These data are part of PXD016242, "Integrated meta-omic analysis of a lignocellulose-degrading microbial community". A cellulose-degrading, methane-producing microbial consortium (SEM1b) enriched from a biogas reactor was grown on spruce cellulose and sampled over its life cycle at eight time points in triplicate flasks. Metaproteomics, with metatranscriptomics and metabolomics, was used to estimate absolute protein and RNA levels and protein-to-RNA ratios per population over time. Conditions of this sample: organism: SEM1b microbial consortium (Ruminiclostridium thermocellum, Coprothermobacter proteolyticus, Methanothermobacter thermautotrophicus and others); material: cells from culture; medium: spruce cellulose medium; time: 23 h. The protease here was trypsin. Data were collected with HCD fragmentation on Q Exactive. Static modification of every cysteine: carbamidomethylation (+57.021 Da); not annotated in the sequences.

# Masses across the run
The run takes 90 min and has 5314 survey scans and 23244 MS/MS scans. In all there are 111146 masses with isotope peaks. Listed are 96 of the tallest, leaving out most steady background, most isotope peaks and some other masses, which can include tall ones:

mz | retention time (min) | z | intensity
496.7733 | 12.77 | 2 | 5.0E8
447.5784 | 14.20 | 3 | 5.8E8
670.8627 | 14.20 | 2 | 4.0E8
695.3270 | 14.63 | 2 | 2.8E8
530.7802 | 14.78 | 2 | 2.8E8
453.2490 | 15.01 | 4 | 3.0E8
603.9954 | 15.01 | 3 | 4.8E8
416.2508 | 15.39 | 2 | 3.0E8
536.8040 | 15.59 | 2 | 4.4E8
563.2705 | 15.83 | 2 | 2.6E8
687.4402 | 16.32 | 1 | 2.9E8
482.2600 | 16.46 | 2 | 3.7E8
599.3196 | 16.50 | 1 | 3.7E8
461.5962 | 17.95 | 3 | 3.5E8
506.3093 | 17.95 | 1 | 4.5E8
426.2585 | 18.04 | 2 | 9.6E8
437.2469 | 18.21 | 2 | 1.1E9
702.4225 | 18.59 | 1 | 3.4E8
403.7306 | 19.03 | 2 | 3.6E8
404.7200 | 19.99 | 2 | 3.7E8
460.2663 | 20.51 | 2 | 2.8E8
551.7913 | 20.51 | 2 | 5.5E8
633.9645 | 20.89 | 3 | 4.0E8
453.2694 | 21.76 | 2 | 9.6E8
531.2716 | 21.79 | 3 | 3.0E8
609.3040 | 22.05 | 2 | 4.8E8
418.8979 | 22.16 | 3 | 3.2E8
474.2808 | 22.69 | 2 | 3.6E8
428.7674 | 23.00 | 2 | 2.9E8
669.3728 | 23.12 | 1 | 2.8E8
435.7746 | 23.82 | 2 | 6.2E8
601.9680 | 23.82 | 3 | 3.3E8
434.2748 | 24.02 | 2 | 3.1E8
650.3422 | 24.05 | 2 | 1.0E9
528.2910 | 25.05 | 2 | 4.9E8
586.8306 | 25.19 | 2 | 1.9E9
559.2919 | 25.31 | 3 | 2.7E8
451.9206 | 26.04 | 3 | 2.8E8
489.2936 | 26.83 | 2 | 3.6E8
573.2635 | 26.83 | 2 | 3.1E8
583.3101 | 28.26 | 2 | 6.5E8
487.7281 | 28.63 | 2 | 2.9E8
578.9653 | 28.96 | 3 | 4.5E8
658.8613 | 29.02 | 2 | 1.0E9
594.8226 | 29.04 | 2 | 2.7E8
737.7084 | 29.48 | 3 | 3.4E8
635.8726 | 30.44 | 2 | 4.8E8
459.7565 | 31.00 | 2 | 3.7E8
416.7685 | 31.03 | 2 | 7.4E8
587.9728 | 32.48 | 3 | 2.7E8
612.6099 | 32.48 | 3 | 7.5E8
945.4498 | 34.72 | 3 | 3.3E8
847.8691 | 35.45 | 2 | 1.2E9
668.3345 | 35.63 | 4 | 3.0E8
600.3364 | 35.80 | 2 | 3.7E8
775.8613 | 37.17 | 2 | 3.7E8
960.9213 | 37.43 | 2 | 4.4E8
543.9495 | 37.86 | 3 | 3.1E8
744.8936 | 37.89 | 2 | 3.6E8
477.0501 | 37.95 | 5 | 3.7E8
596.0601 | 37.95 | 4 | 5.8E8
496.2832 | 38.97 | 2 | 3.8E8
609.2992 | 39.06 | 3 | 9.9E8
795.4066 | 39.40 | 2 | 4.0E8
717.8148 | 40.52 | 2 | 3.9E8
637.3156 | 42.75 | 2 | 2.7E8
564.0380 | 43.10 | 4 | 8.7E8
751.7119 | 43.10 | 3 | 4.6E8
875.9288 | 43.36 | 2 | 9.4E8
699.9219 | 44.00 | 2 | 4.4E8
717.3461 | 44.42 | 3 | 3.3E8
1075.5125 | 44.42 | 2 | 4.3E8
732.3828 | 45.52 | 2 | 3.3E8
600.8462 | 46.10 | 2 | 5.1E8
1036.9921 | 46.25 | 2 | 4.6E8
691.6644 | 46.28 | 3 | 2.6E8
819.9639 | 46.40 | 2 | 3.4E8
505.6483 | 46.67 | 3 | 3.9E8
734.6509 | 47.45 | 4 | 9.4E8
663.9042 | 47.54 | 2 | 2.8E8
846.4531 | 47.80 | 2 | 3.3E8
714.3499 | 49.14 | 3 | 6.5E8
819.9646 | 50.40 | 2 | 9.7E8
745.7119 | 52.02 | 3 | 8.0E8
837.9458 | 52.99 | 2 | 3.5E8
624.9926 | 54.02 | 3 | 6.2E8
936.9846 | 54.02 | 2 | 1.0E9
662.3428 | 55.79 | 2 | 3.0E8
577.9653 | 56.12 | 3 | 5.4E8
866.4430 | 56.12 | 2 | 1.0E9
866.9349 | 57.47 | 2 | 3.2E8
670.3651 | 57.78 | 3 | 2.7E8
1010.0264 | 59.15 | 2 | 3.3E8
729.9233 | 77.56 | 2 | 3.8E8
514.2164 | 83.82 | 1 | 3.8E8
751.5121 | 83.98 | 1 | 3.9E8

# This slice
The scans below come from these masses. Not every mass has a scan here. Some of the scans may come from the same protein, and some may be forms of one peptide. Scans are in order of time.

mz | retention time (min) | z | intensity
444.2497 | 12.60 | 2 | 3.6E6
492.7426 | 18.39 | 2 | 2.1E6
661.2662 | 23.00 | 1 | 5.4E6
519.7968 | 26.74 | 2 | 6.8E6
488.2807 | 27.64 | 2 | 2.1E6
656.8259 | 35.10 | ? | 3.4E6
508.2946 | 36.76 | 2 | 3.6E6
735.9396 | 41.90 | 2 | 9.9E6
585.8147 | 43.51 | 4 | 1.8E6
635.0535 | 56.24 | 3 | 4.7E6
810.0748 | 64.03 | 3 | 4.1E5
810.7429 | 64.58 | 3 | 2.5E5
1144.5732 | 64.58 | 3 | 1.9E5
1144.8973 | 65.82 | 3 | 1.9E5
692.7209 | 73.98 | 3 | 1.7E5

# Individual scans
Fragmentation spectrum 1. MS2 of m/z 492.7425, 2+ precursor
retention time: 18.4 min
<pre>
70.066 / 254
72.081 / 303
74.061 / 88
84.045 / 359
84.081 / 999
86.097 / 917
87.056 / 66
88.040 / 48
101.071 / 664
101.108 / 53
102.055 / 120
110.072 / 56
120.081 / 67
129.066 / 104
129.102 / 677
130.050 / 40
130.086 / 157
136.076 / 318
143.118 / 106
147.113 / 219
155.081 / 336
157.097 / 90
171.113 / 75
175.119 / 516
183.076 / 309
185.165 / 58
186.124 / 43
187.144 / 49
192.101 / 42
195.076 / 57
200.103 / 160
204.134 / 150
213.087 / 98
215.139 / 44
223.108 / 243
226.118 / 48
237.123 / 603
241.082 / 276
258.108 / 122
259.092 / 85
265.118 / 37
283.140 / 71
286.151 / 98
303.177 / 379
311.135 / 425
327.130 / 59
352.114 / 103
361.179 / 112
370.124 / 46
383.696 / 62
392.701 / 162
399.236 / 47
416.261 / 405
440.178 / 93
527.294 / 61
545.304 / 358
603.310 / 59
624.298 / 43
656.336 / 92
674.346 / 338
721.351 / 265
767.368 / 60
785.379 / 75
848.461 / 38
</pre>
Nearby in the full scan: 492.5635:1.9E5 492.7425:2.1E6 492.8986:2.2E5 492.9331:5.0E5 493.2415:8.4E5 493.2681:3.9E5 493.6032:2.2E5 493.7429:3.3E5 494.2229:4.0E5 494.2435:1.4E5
Likeliest peptide: (pyro)-QAQEELQR, near certain, 98%
Protein: Neutral ceramidase (COPRO5265_1503, B5Y681, Coprothermobacter proteolyticus)
Assignments: 84.045 = a1+, 86.097 = immonium L/I, 101.071 = immonium Q, 102.055 = immonium E, 155.081 = a2+, 175.119 = y1+, 183.076 = b2+, 200.103 = int AQ, 241.082 = int EE-H2O, 258.108 = int QE, 259.092 = int EE, 283.140 = a3+, 286.151 = y2-NH3+, 303.177 = y2+, 311.135 = b3+, 392.701 = y6-H2O++, 399.236 = y3-NH3+, 416.261 = y3+, 440.178 = b4+, 527.294 = y4-H2O+, 545.304 = y4+, 656.336 = y5-H2O+, 674.346 = y5+, 785.379 = y6-NH3+

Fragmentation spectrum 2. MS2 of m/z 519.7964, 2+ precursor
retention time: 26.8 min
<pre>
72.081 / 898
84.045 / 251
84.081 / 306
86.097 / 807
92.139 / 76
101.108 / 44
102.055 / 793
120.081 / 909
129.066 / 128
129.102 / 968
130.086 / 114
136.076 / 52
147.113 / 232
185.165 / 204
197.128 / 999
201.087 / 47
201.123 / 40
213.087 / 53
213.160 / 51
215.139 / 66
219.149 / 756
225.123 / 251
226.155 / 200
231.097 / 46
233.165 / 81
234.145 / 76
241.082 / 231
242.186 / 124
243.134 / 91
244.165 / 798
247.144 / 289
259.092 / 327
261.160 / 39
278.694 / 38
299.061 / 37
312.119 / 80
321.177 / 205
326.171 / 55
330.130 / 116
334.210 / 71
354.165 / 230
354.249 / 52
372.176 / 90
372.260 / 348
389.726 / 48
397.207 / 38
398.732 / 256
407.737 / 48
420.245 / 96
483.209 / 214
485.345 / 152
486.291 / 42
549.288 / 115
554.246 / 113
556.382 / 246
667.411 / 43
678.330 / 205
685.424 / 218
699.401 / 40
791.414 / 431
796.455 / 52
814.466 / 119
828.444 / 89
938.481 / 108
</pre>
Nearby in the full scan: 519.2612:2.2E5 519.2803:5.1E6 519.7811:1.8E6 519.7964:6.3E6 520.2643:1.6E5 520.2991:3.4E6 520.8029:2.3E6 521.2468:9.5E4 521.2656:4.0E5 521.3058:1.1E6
Likeliest peptide: (pyro)-QIEEALKPK, near certain, 99%
Protein: Neutral ceramidase (COPRO5265_1503, B5Y681, Coprothermobacter proteolyticus)
Assignments: 84.045 = a1+, 84.081 = immonium K-NH3, 86.097 = immonium L/I, 101.108 = immonium K, 102.055 = immonium E, 129.102 = y1-H2O+, 130.086 = y1-NH3+, 147.113 = y1+, 197.128 = a2+, 225.123 = b2+, 226.155 = y2-H2O+, 244.165 = y2+, 278.694 = y5++, 312.119 = int EEA-H2O, 326.171 = a3+, 330.130 = int EEA, 334.210 = y6-H2O++, 354.165 = b3+, 354.249 = y3-H2O+, 372.176 = int IEE, 372.260 = y3+, 398.732 = y7-H2O++, 407.737 = y7++, 483.209 = b4+, 485.345 = y4+, 554.246 = b5+, 556.382 = y5+, 667.411 = y6-H2O+, 685.424 = y6+, 796.455 = y7-H2O+, 814.466 = y7+
Probably mixed in: VFLEEVSSK [z=2] - 234.145 = y2+, 247.144 = b2+, 321.177 = y3+, 420.245 = y4+, 549.288 = y5+, 678.330 = y6+, 791.414 = y7+, 938.481 = y8+

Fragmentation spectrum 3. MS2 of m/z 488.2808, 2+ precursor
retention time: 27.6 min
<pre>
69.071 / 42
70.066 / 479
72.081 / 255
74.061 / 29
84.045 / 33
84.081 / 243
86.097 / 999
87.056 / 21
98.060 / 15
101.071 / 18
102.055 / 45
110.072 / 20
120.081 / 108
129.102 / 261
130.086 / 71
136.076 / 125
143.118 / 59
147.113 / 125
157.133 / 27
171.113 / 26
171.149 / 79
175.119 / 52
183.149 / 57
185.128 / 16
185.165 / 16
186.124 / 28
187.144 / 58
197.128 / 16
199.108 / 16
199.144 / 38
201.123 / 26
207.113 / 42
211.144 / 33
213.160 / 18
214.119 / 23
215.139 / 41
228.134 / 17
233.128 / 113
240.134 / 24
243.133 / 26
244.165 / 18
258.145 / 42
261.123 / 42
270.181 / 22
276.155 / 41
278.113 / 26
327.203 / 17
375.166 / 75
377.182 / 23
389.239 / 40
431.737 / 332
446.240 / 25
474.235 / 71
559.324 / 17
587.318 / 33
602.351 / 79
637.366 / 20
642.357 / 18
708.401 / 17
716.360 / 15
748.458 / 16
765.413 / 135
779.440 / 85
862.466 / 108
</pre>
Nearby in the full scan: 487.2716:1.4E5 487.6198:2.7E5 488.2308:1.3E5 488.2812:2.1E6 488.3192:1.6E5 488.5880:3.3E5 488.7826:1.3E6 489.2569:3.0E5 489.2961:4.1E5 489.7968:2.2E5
Likeliest peptide: not identified

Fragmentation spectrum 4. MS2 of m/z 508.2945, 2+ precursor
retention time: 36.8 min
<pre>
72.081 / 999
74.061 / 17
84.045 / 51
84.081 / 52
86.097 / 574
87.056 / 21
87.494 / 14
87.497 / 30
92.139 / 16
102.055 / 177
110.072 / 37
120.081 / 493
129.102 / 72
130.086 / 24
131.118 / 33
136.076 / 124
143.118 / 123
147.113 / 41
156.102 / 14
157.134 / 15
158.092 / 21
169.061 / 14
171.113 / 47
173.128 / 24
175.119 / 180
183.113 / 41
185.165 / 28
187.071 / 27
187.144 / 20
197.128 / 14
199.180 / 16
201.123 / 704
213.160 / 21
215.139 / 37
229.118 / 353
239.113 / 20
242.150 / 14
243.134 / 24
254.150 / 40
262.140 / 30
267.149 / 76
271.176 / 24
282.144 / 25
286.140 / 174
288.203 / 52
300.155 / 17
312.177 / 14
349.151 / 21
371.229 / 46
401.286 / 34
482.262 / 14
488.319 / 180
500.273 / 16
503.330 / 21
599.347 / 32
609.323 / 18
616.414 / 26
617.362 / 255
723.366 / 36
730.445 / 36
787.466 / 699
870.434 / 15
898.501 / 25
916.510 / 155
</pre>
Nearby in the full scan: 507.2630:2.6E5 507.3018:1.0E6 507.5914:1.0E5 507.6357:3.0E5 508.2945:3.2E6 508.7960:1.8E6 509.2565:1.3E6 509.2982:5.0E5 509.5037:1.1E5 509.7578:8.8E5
Likeliest peptide: VEGIESLIR, near certain, 99%
Protein: Neutral ceramidase (COPRO5265_1503, B5Y681, Coprothermobacter proteolyticus)
Assignments: 72.081 = immonium V, 84.045 = immonium E-H2O, 86.097 = immonium L/I, 102.055 = immonium E, 143.118 = int GI-CO, 158.092 = y1-NH3+, 169.061 = int EG-H2O, 171.113 = int GI, 175.119 = y1+, 187.071 = int EG, 201.123 = a2+, 215.139 = int IE-CO, 229.118 = b2+, 243.134 = int IE, 271.176 = y2-NH3+, 282.144 = int EGI-H2O, 286.140 = b3+, 288.203 = y2+, 300.155 = int EGI, 401.286 = y3+, 488.319 = y4+, 599.347 = y5-H2O+, 617.362 = y5+, 730.445 = y6+, 787.466 = y7+, 898.501 = y8-H2O+, 916.510 = y8+

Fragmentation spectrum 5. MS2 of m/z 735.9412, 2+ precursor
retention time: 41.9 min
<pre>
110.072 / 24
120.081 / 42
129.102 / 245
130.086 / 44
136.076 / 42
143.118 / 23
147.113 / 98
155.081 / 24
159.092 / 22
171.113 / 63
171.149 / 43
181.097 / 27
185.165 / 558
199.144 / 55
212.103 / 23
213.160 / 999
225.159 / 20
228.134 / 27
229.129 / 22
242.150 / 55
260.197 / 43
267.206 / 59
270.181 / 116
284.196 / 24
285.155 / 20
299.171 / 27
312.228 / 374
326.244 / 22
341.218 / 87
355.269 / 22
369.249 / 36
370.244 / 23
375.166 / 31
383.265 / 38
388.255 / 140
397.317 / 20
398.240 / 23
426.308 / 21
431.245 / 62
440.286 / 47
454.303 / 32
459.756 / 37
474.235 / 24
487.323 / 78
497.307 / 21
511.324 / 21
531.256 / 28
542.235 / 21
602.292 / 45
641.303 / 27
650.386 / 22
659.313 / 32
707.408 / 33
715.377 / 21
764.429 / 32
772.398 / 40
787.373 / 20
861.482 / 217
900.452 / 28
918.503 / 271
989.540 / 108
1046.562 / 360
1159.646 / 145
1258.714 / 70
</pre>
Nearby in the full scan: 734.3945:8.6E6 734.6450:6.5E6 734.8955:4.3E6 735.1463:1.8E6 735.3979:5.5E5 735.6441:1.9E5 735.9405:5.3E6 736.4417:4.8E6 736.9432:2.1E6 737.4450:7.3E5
Likeliest peptide: IVVIGAGPGGYVGAIK, likely, 75%; alternatively none of these, long shot, 25%
Assignments: 129.102 = y1-H2O+, 130.086 = y1-NH3+, 136.076 = immonium Y, 143.118 = int IG-CO, 147.113 = y1+, 155.081 = int GP, 171.113 = int IG, 171.149 = int VV-CO, 185.165 = a2+, 199.144 = int VV, 212.103 = int GPG, 213.160 = b2+, 228.134 = int VGA, 242.150 = int IGA, 260.197 = y2+, 270.181 = int VIG, 299.171 = int IGAG, 312.228 = b3+, 341.218 = int VIGA, 369.249 = int VVIG, 370.244 = y4-H2O+, 375.166 = int PGGY, 388.255 = y4+, 431.245 = y9++, 459.756 = y10++, 474.235 = int PGGYV, 487.323 = y5+, 531.256 = int PGGYVG, 650.386 = y6+, 707.408 = y7+, 764.429 = y8+, 861.482 = y9+, 918.503 = y10+, 989.540 = y11+, 1046.562 = y12+, 1159.646 = y13+, 1258.714 = y14+

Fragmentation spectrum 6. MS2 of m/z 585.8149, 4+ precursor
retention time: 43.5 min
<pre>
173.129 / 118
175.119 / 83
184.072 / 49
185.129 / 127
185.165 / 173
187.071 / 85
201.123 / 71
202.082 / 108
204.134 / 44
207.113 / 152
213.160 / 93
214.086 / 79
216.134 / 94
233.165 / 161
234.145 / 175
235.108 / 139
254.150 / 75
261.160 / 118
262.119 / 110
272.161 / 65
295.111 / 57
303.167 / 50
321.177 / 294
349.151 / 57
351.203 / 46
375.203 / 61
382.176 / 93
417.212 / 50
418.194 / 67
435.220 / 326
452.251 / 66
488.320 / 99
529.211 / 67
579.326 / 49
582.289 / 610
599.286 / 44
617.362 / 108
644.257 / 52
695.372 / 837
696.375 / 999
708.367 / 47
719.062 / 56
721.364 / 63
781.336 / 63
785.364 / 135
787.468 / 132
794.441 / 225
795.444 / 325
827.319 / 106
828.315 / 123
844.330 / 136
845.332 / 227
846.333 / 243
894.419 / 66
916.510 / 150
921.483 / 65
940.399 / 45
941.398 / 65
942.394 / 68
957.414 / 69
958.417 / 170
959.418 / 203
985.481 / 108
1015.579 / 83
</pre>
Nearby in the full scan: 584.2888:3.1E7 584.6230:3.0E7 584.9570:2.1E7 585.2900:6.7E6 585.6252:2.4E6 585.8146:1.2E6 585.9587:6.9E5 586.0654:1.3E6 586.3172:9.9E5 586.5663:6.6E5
Against scan 4, the neutral mass is about 1324.66 Da heavier. Recurring here: that scan's y1+, y4+, y5+, y7+ and y8+.
Likeliest peptide: GEQNLRPWESKVEGIESLIR, very likely, 90%
Protein: Neutral ceramidase (COPRO5265_1503, B5Y681, Coprothermobacter proteolyticus)
Assignments: 175.119 = y1+, 187.071 = b2+, 488.320 = y4+, 599.286 = b10++, 617.362 = y5+, 787.468 = y7+, 916.510 = y8+, 1015.579 = y9+
Probably mixed in: YAFM(ox)GGSNLVIFNSSK [z=3] - 234.145 = y2+, 235.108 = b2+, 321.177 = y3+, 382.176 = b3+, 435.220 = y4+, 529.211 = b4+, 582.289 = y5+, 695.372 = y6+, 794.441 = y7+, 844.330 = b8+, 957.414 = b9+

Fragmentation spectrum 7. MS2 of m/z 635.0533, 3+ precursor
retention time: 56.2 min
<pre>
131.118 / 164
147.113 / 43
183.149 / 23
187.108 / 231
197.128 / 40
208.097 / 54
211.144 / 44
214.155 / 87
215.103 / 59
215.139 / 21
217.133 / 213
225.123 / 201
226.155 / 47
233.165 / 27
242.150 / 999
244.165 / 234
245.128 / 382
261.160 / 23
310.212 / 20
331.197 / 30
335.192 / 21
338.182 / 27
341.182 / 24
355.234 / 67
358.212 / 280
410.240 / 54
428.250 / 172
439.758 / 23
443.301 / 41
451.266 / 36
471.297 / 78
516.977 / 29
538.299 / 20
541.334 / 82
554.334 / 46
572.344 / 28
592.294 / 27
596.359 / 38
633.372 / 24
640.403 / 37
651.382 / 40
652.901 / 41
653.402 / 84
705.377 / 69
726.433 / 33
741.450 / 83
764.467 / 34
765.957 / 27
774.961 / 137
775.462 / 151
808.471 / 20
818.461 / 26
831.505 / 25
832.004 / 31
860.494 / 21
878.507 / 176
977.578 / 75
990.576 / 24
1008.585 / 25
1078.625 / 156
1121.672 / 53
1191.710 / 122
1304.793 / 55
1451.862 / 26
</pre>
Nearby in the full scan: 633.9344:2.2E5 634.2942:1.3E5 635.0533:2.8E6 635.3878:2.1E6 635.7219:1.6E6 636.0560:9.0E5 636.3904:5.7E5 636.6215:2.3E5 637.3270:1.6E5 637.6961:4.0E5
Likeliest peptide: IQIPFILTVHTVLPSPK, near certain, 99%
Protein: Glycosyl transferase group 1 (Cthe_3114, A3DK30, Acetivibrio thermocellus)
Assignments: 147.113 = y1+, 183.149 = int IP-CO, 197.128 = int LT-H2O, 211.144 = int IP, 214.155 = a2+, 215.139 = int LT, 217.133 = int PF-CO, 225.123 = b2-NH3+, 226.155 = y2-H2O+, 233.165 = int FI-CO, 242.150 = b2+, 244.165 = y2+, 245.128 = int PF, 261.160 = int FI, 310.212 = int VLP, 331.197 = y3+, 338.182 = int TVH, 355.234 = b3+, 358.212 = int IPF, 410.240 = y4-H2O+, 428.250 = y4+, 439.758 = y8++, 451.266 = int LTVH, 471.297 = int IPFI, 516.977 = y14+++, 541.334 = y5+, 572.344 = int PFILT, 596.359 = y11++, 640.403 = y6+, 652.901 = y12++, 726.433 = y13++, 741.450 = y7+, 765.957 = y14-H2O++, 774.961 = y14++, 775.462 = y14++ iso1, 831.505 = y15++, 832.004 = y15++ iso1, 860.494 = y8-H2O+, 878.507 = y8+, 977.578 = y9+, 1078.625 = y10+, 1191.710 = y11+, 1304.793 = y12+, 1451.862 = y13+

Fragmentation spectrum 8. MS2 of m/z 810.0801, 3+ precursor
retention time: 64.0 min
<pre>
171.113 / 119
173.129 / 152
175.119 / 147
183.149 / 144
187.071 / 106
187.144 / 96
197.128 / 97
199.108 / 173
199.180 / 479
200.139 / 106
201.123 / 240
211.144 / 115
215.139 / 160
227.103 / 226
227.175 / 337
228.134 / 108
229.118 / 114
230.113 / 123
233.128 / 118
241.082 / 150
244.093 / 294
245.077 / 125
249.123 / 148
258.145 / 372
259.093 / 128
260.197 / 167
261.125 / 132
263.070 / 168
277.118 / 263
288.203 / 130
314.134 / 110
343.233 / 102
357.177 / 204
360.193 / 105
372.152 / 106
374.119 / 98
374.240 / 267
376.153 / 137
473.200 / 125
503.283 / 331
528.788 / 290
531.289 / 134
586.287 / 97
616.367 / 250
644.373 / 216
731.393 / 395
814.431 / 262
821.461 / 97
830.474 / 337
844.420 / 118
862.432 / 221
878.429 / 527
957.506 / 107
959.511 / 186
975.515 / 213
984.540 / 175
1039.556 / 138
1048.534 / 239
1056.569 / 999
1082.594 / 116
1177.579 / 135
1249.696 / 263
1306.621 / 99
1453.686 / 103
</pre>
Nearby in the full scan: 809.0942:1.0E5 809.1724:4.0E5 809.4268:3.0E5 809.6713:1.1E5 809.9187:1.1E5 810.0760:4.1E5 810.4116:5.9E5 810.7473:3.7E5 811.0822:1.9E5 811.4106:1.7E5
Likeliest peptide: LLYTQDQIFEEGIM(ox)DIENIK, very likely, 90%
Protein: Histone deacetylase superfamily (TEPIRE1_0756, F4LWI2, Tepidanaerobacter acetatoxydans)
Assignments: 199.180 = a2+, 227.175 = b2+, 260.197 = y2+, 357.177 = int DQI, 372.152 = int QDQ, 374.240 = y3+, 376.153 = int IM(ox)D, 473.200 = int TQDQ, 503.283 = y4+, 616.367 = y5+, 731.393 = y6+, 814.431 = y7-CH4SO+, 844.420 = b7-H2O+, 862.432 = b7+, 878.429 = y7+, 957.506 = b8-H2O+, 975.515 = b8+, 984.540 = y9-CH4SO+, 1048.534 = y9+, 1177.579 = y10+, 1306.621 = y11+, 1453.686 = y12+

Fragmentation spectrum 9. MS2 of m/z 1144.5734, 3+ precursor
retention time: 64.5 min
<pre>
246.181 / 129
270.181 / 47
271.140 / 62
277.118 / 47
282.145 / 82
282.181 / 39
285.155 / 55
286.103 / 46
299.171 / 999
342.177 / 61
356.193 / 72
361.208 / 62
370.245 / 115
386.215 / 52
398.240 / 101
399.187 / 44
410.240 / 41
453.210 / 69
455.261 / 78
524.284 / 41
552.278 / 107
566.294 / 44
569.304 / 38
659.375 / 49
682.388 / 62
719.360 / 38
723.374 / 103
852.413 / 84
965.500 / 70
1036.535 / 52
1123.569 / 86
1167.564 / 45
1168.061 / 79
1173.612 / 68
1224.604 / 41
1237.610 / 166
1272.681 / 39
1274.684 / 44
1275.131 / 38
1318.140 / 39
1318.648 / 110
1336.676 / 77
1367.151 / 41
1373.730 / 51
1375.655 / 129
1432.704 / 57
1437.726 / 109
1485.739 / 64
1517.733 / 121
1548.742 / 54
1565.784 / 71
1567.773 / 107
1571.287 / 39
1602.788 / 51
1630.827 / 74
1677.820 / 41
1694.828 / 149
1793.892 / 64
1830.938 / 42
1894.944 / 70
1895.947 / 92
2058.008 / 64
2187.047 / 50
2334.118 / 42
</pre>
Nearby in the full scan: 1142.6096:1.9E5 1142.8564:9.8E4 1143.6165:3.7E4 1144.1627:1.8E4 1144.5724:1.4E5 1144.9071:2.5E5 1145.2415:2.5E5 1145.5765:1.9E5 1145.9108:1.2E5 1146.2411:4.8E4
Likeliest peptide: VQAVGNIDSTLFEYTVEQTVNSALESM(ox)KDVK, near certain, 99%
Protein: Neutral ceramidase (COPRO5265_1503, B5Y681, Coprothermobacter proteolyticus)
Assignments: 246.181 = y2+, 271.140 = int VGN, 277.118 = int FE, 282.145 = b3-NH3+, 285.155 = int GNI, 299.171 = b3+, 342.177 = int AVGN, 356.193 = int QAVG, 361.208 = y3+, 370.245 = a4+, 398.240 = b4+, 455.261 = b5+, 552.278 = b6-NH3+, 569.304 = b6+, 659.375 = y6-CH4SO+, 682.388 = b7+, 719.360 = y13++, 723.374 = y6+, 852.413 = y7+, 965.500 = y8+, 1036.535 = y9+, 1123.569 = y10+, 1167.564 = y20++, 1168.061 = y20++ iso1, 1173.612 = y11-CH4SO+, 1237.610 = y11+, 1272.681 = y12-CH4SO+, 1318.140 = y23++, 1318.648 = y23++ iso1, 1336.676 = y12+, 1367.151 = y24-NH3++, 1373.730 = y13-CH4SO+, 1375.655 = y24++, 1437.726 = y13+, 1485.739 = y27-CH4SO++, 1517.733 = y27++, 1565.784 = y14+, 1602.788 = y29++, 1630.827 = y15-CH4SO+, 1694.828 = y15+, 1793.892 = y16+, 1830.938 = y17-CH4SO+, 1894.944 = y17+, 1895.947 = y17+ iso1, 2058.008 = y18+, 2187.047 = y19+, 2334.118 = y20+

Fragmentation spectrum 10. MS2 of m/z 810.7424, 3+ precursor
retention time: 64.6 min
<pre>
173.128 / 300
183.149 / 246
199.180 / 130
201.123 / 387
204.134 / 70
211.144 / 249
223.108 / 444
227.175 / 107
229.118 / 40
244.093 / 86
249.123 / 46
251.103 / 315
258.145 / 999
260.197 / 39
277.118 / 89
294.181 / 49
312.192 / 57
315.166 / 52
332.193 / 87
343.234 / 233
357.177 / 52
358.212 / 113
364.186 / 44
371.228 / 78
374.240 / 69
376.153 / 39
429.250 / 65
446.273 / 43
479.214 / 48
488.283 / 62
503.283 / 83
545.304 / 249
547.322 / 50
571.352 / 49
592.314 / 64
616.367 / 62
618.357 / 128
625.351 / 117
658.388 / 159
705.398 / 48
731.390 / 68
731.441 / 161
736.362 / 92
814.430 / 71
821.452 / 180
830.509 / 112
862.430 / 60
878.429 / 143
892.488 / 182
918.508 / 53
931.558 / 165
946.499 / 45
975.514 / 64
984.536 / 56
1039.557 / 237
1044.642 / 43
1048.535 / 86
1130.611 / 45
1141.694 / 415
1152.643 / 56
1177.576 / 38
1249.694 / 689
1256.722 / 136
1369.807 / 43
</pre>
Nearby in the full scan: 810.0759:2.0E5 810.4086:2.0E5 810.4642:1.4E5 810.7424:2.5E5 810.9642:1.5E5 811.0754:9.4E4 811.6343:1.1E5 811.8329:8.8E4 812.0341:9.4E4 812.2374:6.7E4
Likeliest peptide: LLYTQDQIFEEGIM(ox)DIENIK picked at isotope +2, very likely, 90%
Protein: Histone deacetylase superfamily (TEPIRE1_0756, F4LWI2, Tepidanaerobacter acetatoxydans)
Assignments: 199.180 = a2+, 227.175 = b2+, 260.197 = y2+, 374.240 = y3+, 503.283 = y4+, 616.367 = y5+, 731.390 = y6+, 814.430 = y7-CH4SO+, 862.430 = b7+, 878.429 = y7+, 975.514 = b8+, 984.536 = y9-CH4SO+, 1048.535 = y9+, 1177.576 = y10+

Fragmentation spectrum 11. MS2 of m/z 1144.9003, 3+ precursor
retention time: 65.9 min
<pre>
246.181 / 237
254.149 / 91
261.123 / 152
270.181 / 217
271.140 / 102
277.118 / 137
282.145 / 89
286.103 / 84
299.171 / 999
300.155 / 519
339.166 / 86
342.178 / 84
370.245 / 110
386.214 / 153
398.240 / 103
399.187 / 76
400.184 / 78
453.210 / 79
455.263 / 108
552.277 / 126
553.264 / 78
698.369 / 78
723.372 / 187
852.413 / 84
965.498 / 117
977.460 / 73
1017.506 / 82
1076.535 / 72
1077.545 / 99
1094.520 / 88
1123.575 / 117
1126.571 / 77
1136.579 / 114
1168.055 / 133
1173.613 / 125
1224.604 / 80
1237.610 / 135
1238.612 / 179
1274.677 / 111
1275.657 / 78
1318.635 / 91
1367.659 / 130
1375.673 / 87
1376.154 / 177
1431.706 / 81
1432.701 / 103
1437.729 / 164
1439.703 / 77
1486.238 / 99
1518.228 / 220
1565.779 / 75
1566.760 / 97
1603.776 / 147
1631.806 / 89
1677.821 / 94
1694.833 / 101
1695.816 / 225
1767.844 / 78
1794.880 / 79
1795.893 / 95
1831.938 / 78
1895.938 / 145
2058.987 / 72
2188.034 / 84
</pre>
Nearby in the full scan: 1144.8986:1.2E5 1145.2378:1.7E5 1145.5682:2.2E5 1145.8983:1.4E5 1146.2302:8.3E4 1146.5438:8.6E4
Relative to scan 9, the neutral mass is about 0.98 Da heavier. Recurring here: scan 9's b5+, y2+, y6+, y7+, y8+, y10+, y11+ and y13+. Moved by the same mass: scan 9's y14+ to 1566.760, y15+ to 1695.816, y16+ to 1794.880, y17+ to 1895.938, y18+ to 2058.987.
Likeliest peptide: VQAVGNIDSTLFEYTVEQ(deam)TVNSALESM(ox)KDVK, very likely, 95%
Protein: Neutral ceramidase (COPRO5265_1503, B5Y681, Coprothermobacter proteolyticus)
Assignments: 246.181 = y2+, 271.140 = int VGN, 277.118 = int FE, 282.145 = b3-NH3+, 299.171 = b3+, 342.178 = int AVGN, 370.245 = a4+, 398.240 = b4+, 400.184 = int GNID, 455.263 = b5+, 552.277 = b6-NH3+, 553.264 = int LFEY, 723.372 = y6+, 852.413 = y7+, 965.498 = y8+, 1094.520 = y19++, 1123.575 = y10+, 1168.055 = y20++, 1173.613 = y11-CH4SO+, 1224.604 = y21++, 1237.610 = y11+, 1238.612 = y11+ iso1, 1318.635 = y23++, 1376.154 = y24++, 1432.701 = y25++, 1437.729 = y13+, 1518.228 = y27++, 1566.760 = y14+, 1631.806 = y15-CH4SO+, 1695.816 = y15+, 1794.880 = y16+, 1795.893 = y16+ iso1, 1831.938 = y17-CH4SO+, 1895.938 = y17+, 2058.987 = y18+, 2188.034 = y19+

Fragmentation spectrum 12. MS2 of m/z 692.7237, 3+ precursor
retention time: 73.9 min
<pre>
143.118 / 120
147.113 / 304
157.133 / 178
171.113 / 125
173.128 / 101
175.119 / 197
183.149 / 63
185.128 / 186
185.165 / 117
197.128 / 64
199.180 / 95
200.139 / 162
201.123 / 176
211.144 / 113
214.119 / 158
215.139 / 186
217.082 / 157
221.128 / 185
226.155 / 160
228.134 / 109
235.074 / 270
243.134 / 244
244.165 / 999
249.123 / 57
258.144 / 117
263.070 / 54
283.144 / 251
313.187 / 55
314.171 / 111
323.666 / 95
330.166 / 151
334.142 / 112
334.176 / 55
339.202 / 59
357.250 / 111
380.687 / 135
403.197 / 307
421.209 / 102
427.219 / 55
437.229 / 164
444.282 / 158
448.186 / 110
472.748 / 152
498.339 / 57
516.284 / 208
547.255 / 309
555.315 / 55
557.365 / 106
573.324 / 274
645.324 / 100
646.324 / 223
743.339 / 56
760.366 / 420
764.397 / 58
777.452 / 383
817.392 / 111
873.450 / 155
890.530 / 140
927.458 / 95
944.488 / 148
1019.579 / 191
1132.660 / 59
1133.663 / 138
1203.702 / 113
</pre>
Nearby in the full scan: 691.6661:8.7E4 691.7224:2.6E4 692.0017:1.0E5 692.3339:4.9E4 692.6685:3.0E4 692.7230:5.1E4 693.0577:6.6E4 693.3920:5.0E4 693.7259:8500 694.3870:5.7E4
Likeliest peptide: SM(ox)VNVVNIALDLGYLTIPK, near certain, 99%
Protein: Ribonuclease J (rnjA, F4LU97, Tepidanaerobacter acetatoxydans)
Assignments: 147.113 = y1+, 226.155 = y2-H2O+, 235.074 = b2+, 244.165 = y2+, 313.187 = int VNV, 334.142 = b3+, 334.176 = int LGY, 357.250 = y3+, 448.186 = b4+, 547.255 = b5+, 646.324 = b6+, 743.339 = b7-NH3+, 760.366 = b7+, 873.450 = b8+, 927.458 = b9-NH3+, 944.488 = b9+, 1019.579 = y9+, 1132.660 = y10+, 1203.702 = y11+

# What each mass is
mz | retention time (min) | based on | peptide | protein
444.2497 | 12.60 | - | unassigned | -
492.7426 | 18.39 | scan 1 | (pyro)-QAQEELQR | Neutral ceramidase (B5Y681)
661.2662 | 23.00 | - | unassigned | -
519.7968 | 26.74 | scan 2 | (pyro)-QIEEALKPK | Neutral ceramidase (B5Y681)
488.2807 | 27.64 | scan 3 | unassigned | -
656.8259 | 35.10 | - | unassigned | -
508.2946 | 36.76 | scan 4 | VEGIESLIR | Neutral ceramidase (B5Y681)
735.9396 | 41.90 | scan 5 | IVVIGAGPGGYVGAIK (uncertain) | -
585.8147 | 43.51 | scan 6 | GEQNLRPWESKVEGIESLIR | Neutral ceramidase (B5Y681)
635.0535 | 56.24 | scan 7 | IQIPFILTVHTVLPSPK | Glycosyl transferase group 1 (A3DK30)
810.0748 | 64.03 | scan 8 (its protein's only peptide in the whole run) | LLYTQDQIFEEGIM(ox)DIENIK | Histone deacetylase superfamily (F4LWI2) (rests on one peptide)
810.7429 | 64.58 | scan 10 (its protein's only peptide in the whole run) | LLYTQDQIFEEGIM(ox)DIENIK picked at isotope +2 | Histone deacetylase superfamily (F4LWI2) (rests on one peptide)
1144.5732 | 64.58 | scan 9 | VQAVGNIDSTLFEYTVEQTVNSALESM(ox)KDVK | Neutral ceramidase (B5Y681)
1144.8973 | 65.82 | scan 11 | VQAVGNIDSTLFEYTVEQ(deam)TVNSALESM(ox)KDVK | Neutral ceramidase (B5Y681)
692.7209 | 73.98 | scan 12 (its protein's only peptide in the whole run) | SM(ox)VNVVNIALDLGYLTIPK | rnjA (rests on one peptide)

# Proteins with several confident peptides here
- Scans 1, 2, 4, 6, 9 and 11: 5 peptides of Neutral ceramidase (COPRO5265_1503, B5Y681, Coprothermobacter proteolyticus). These scans cover residues 109-139, 302-309, 314-333 and 372-380 of its 434 residues.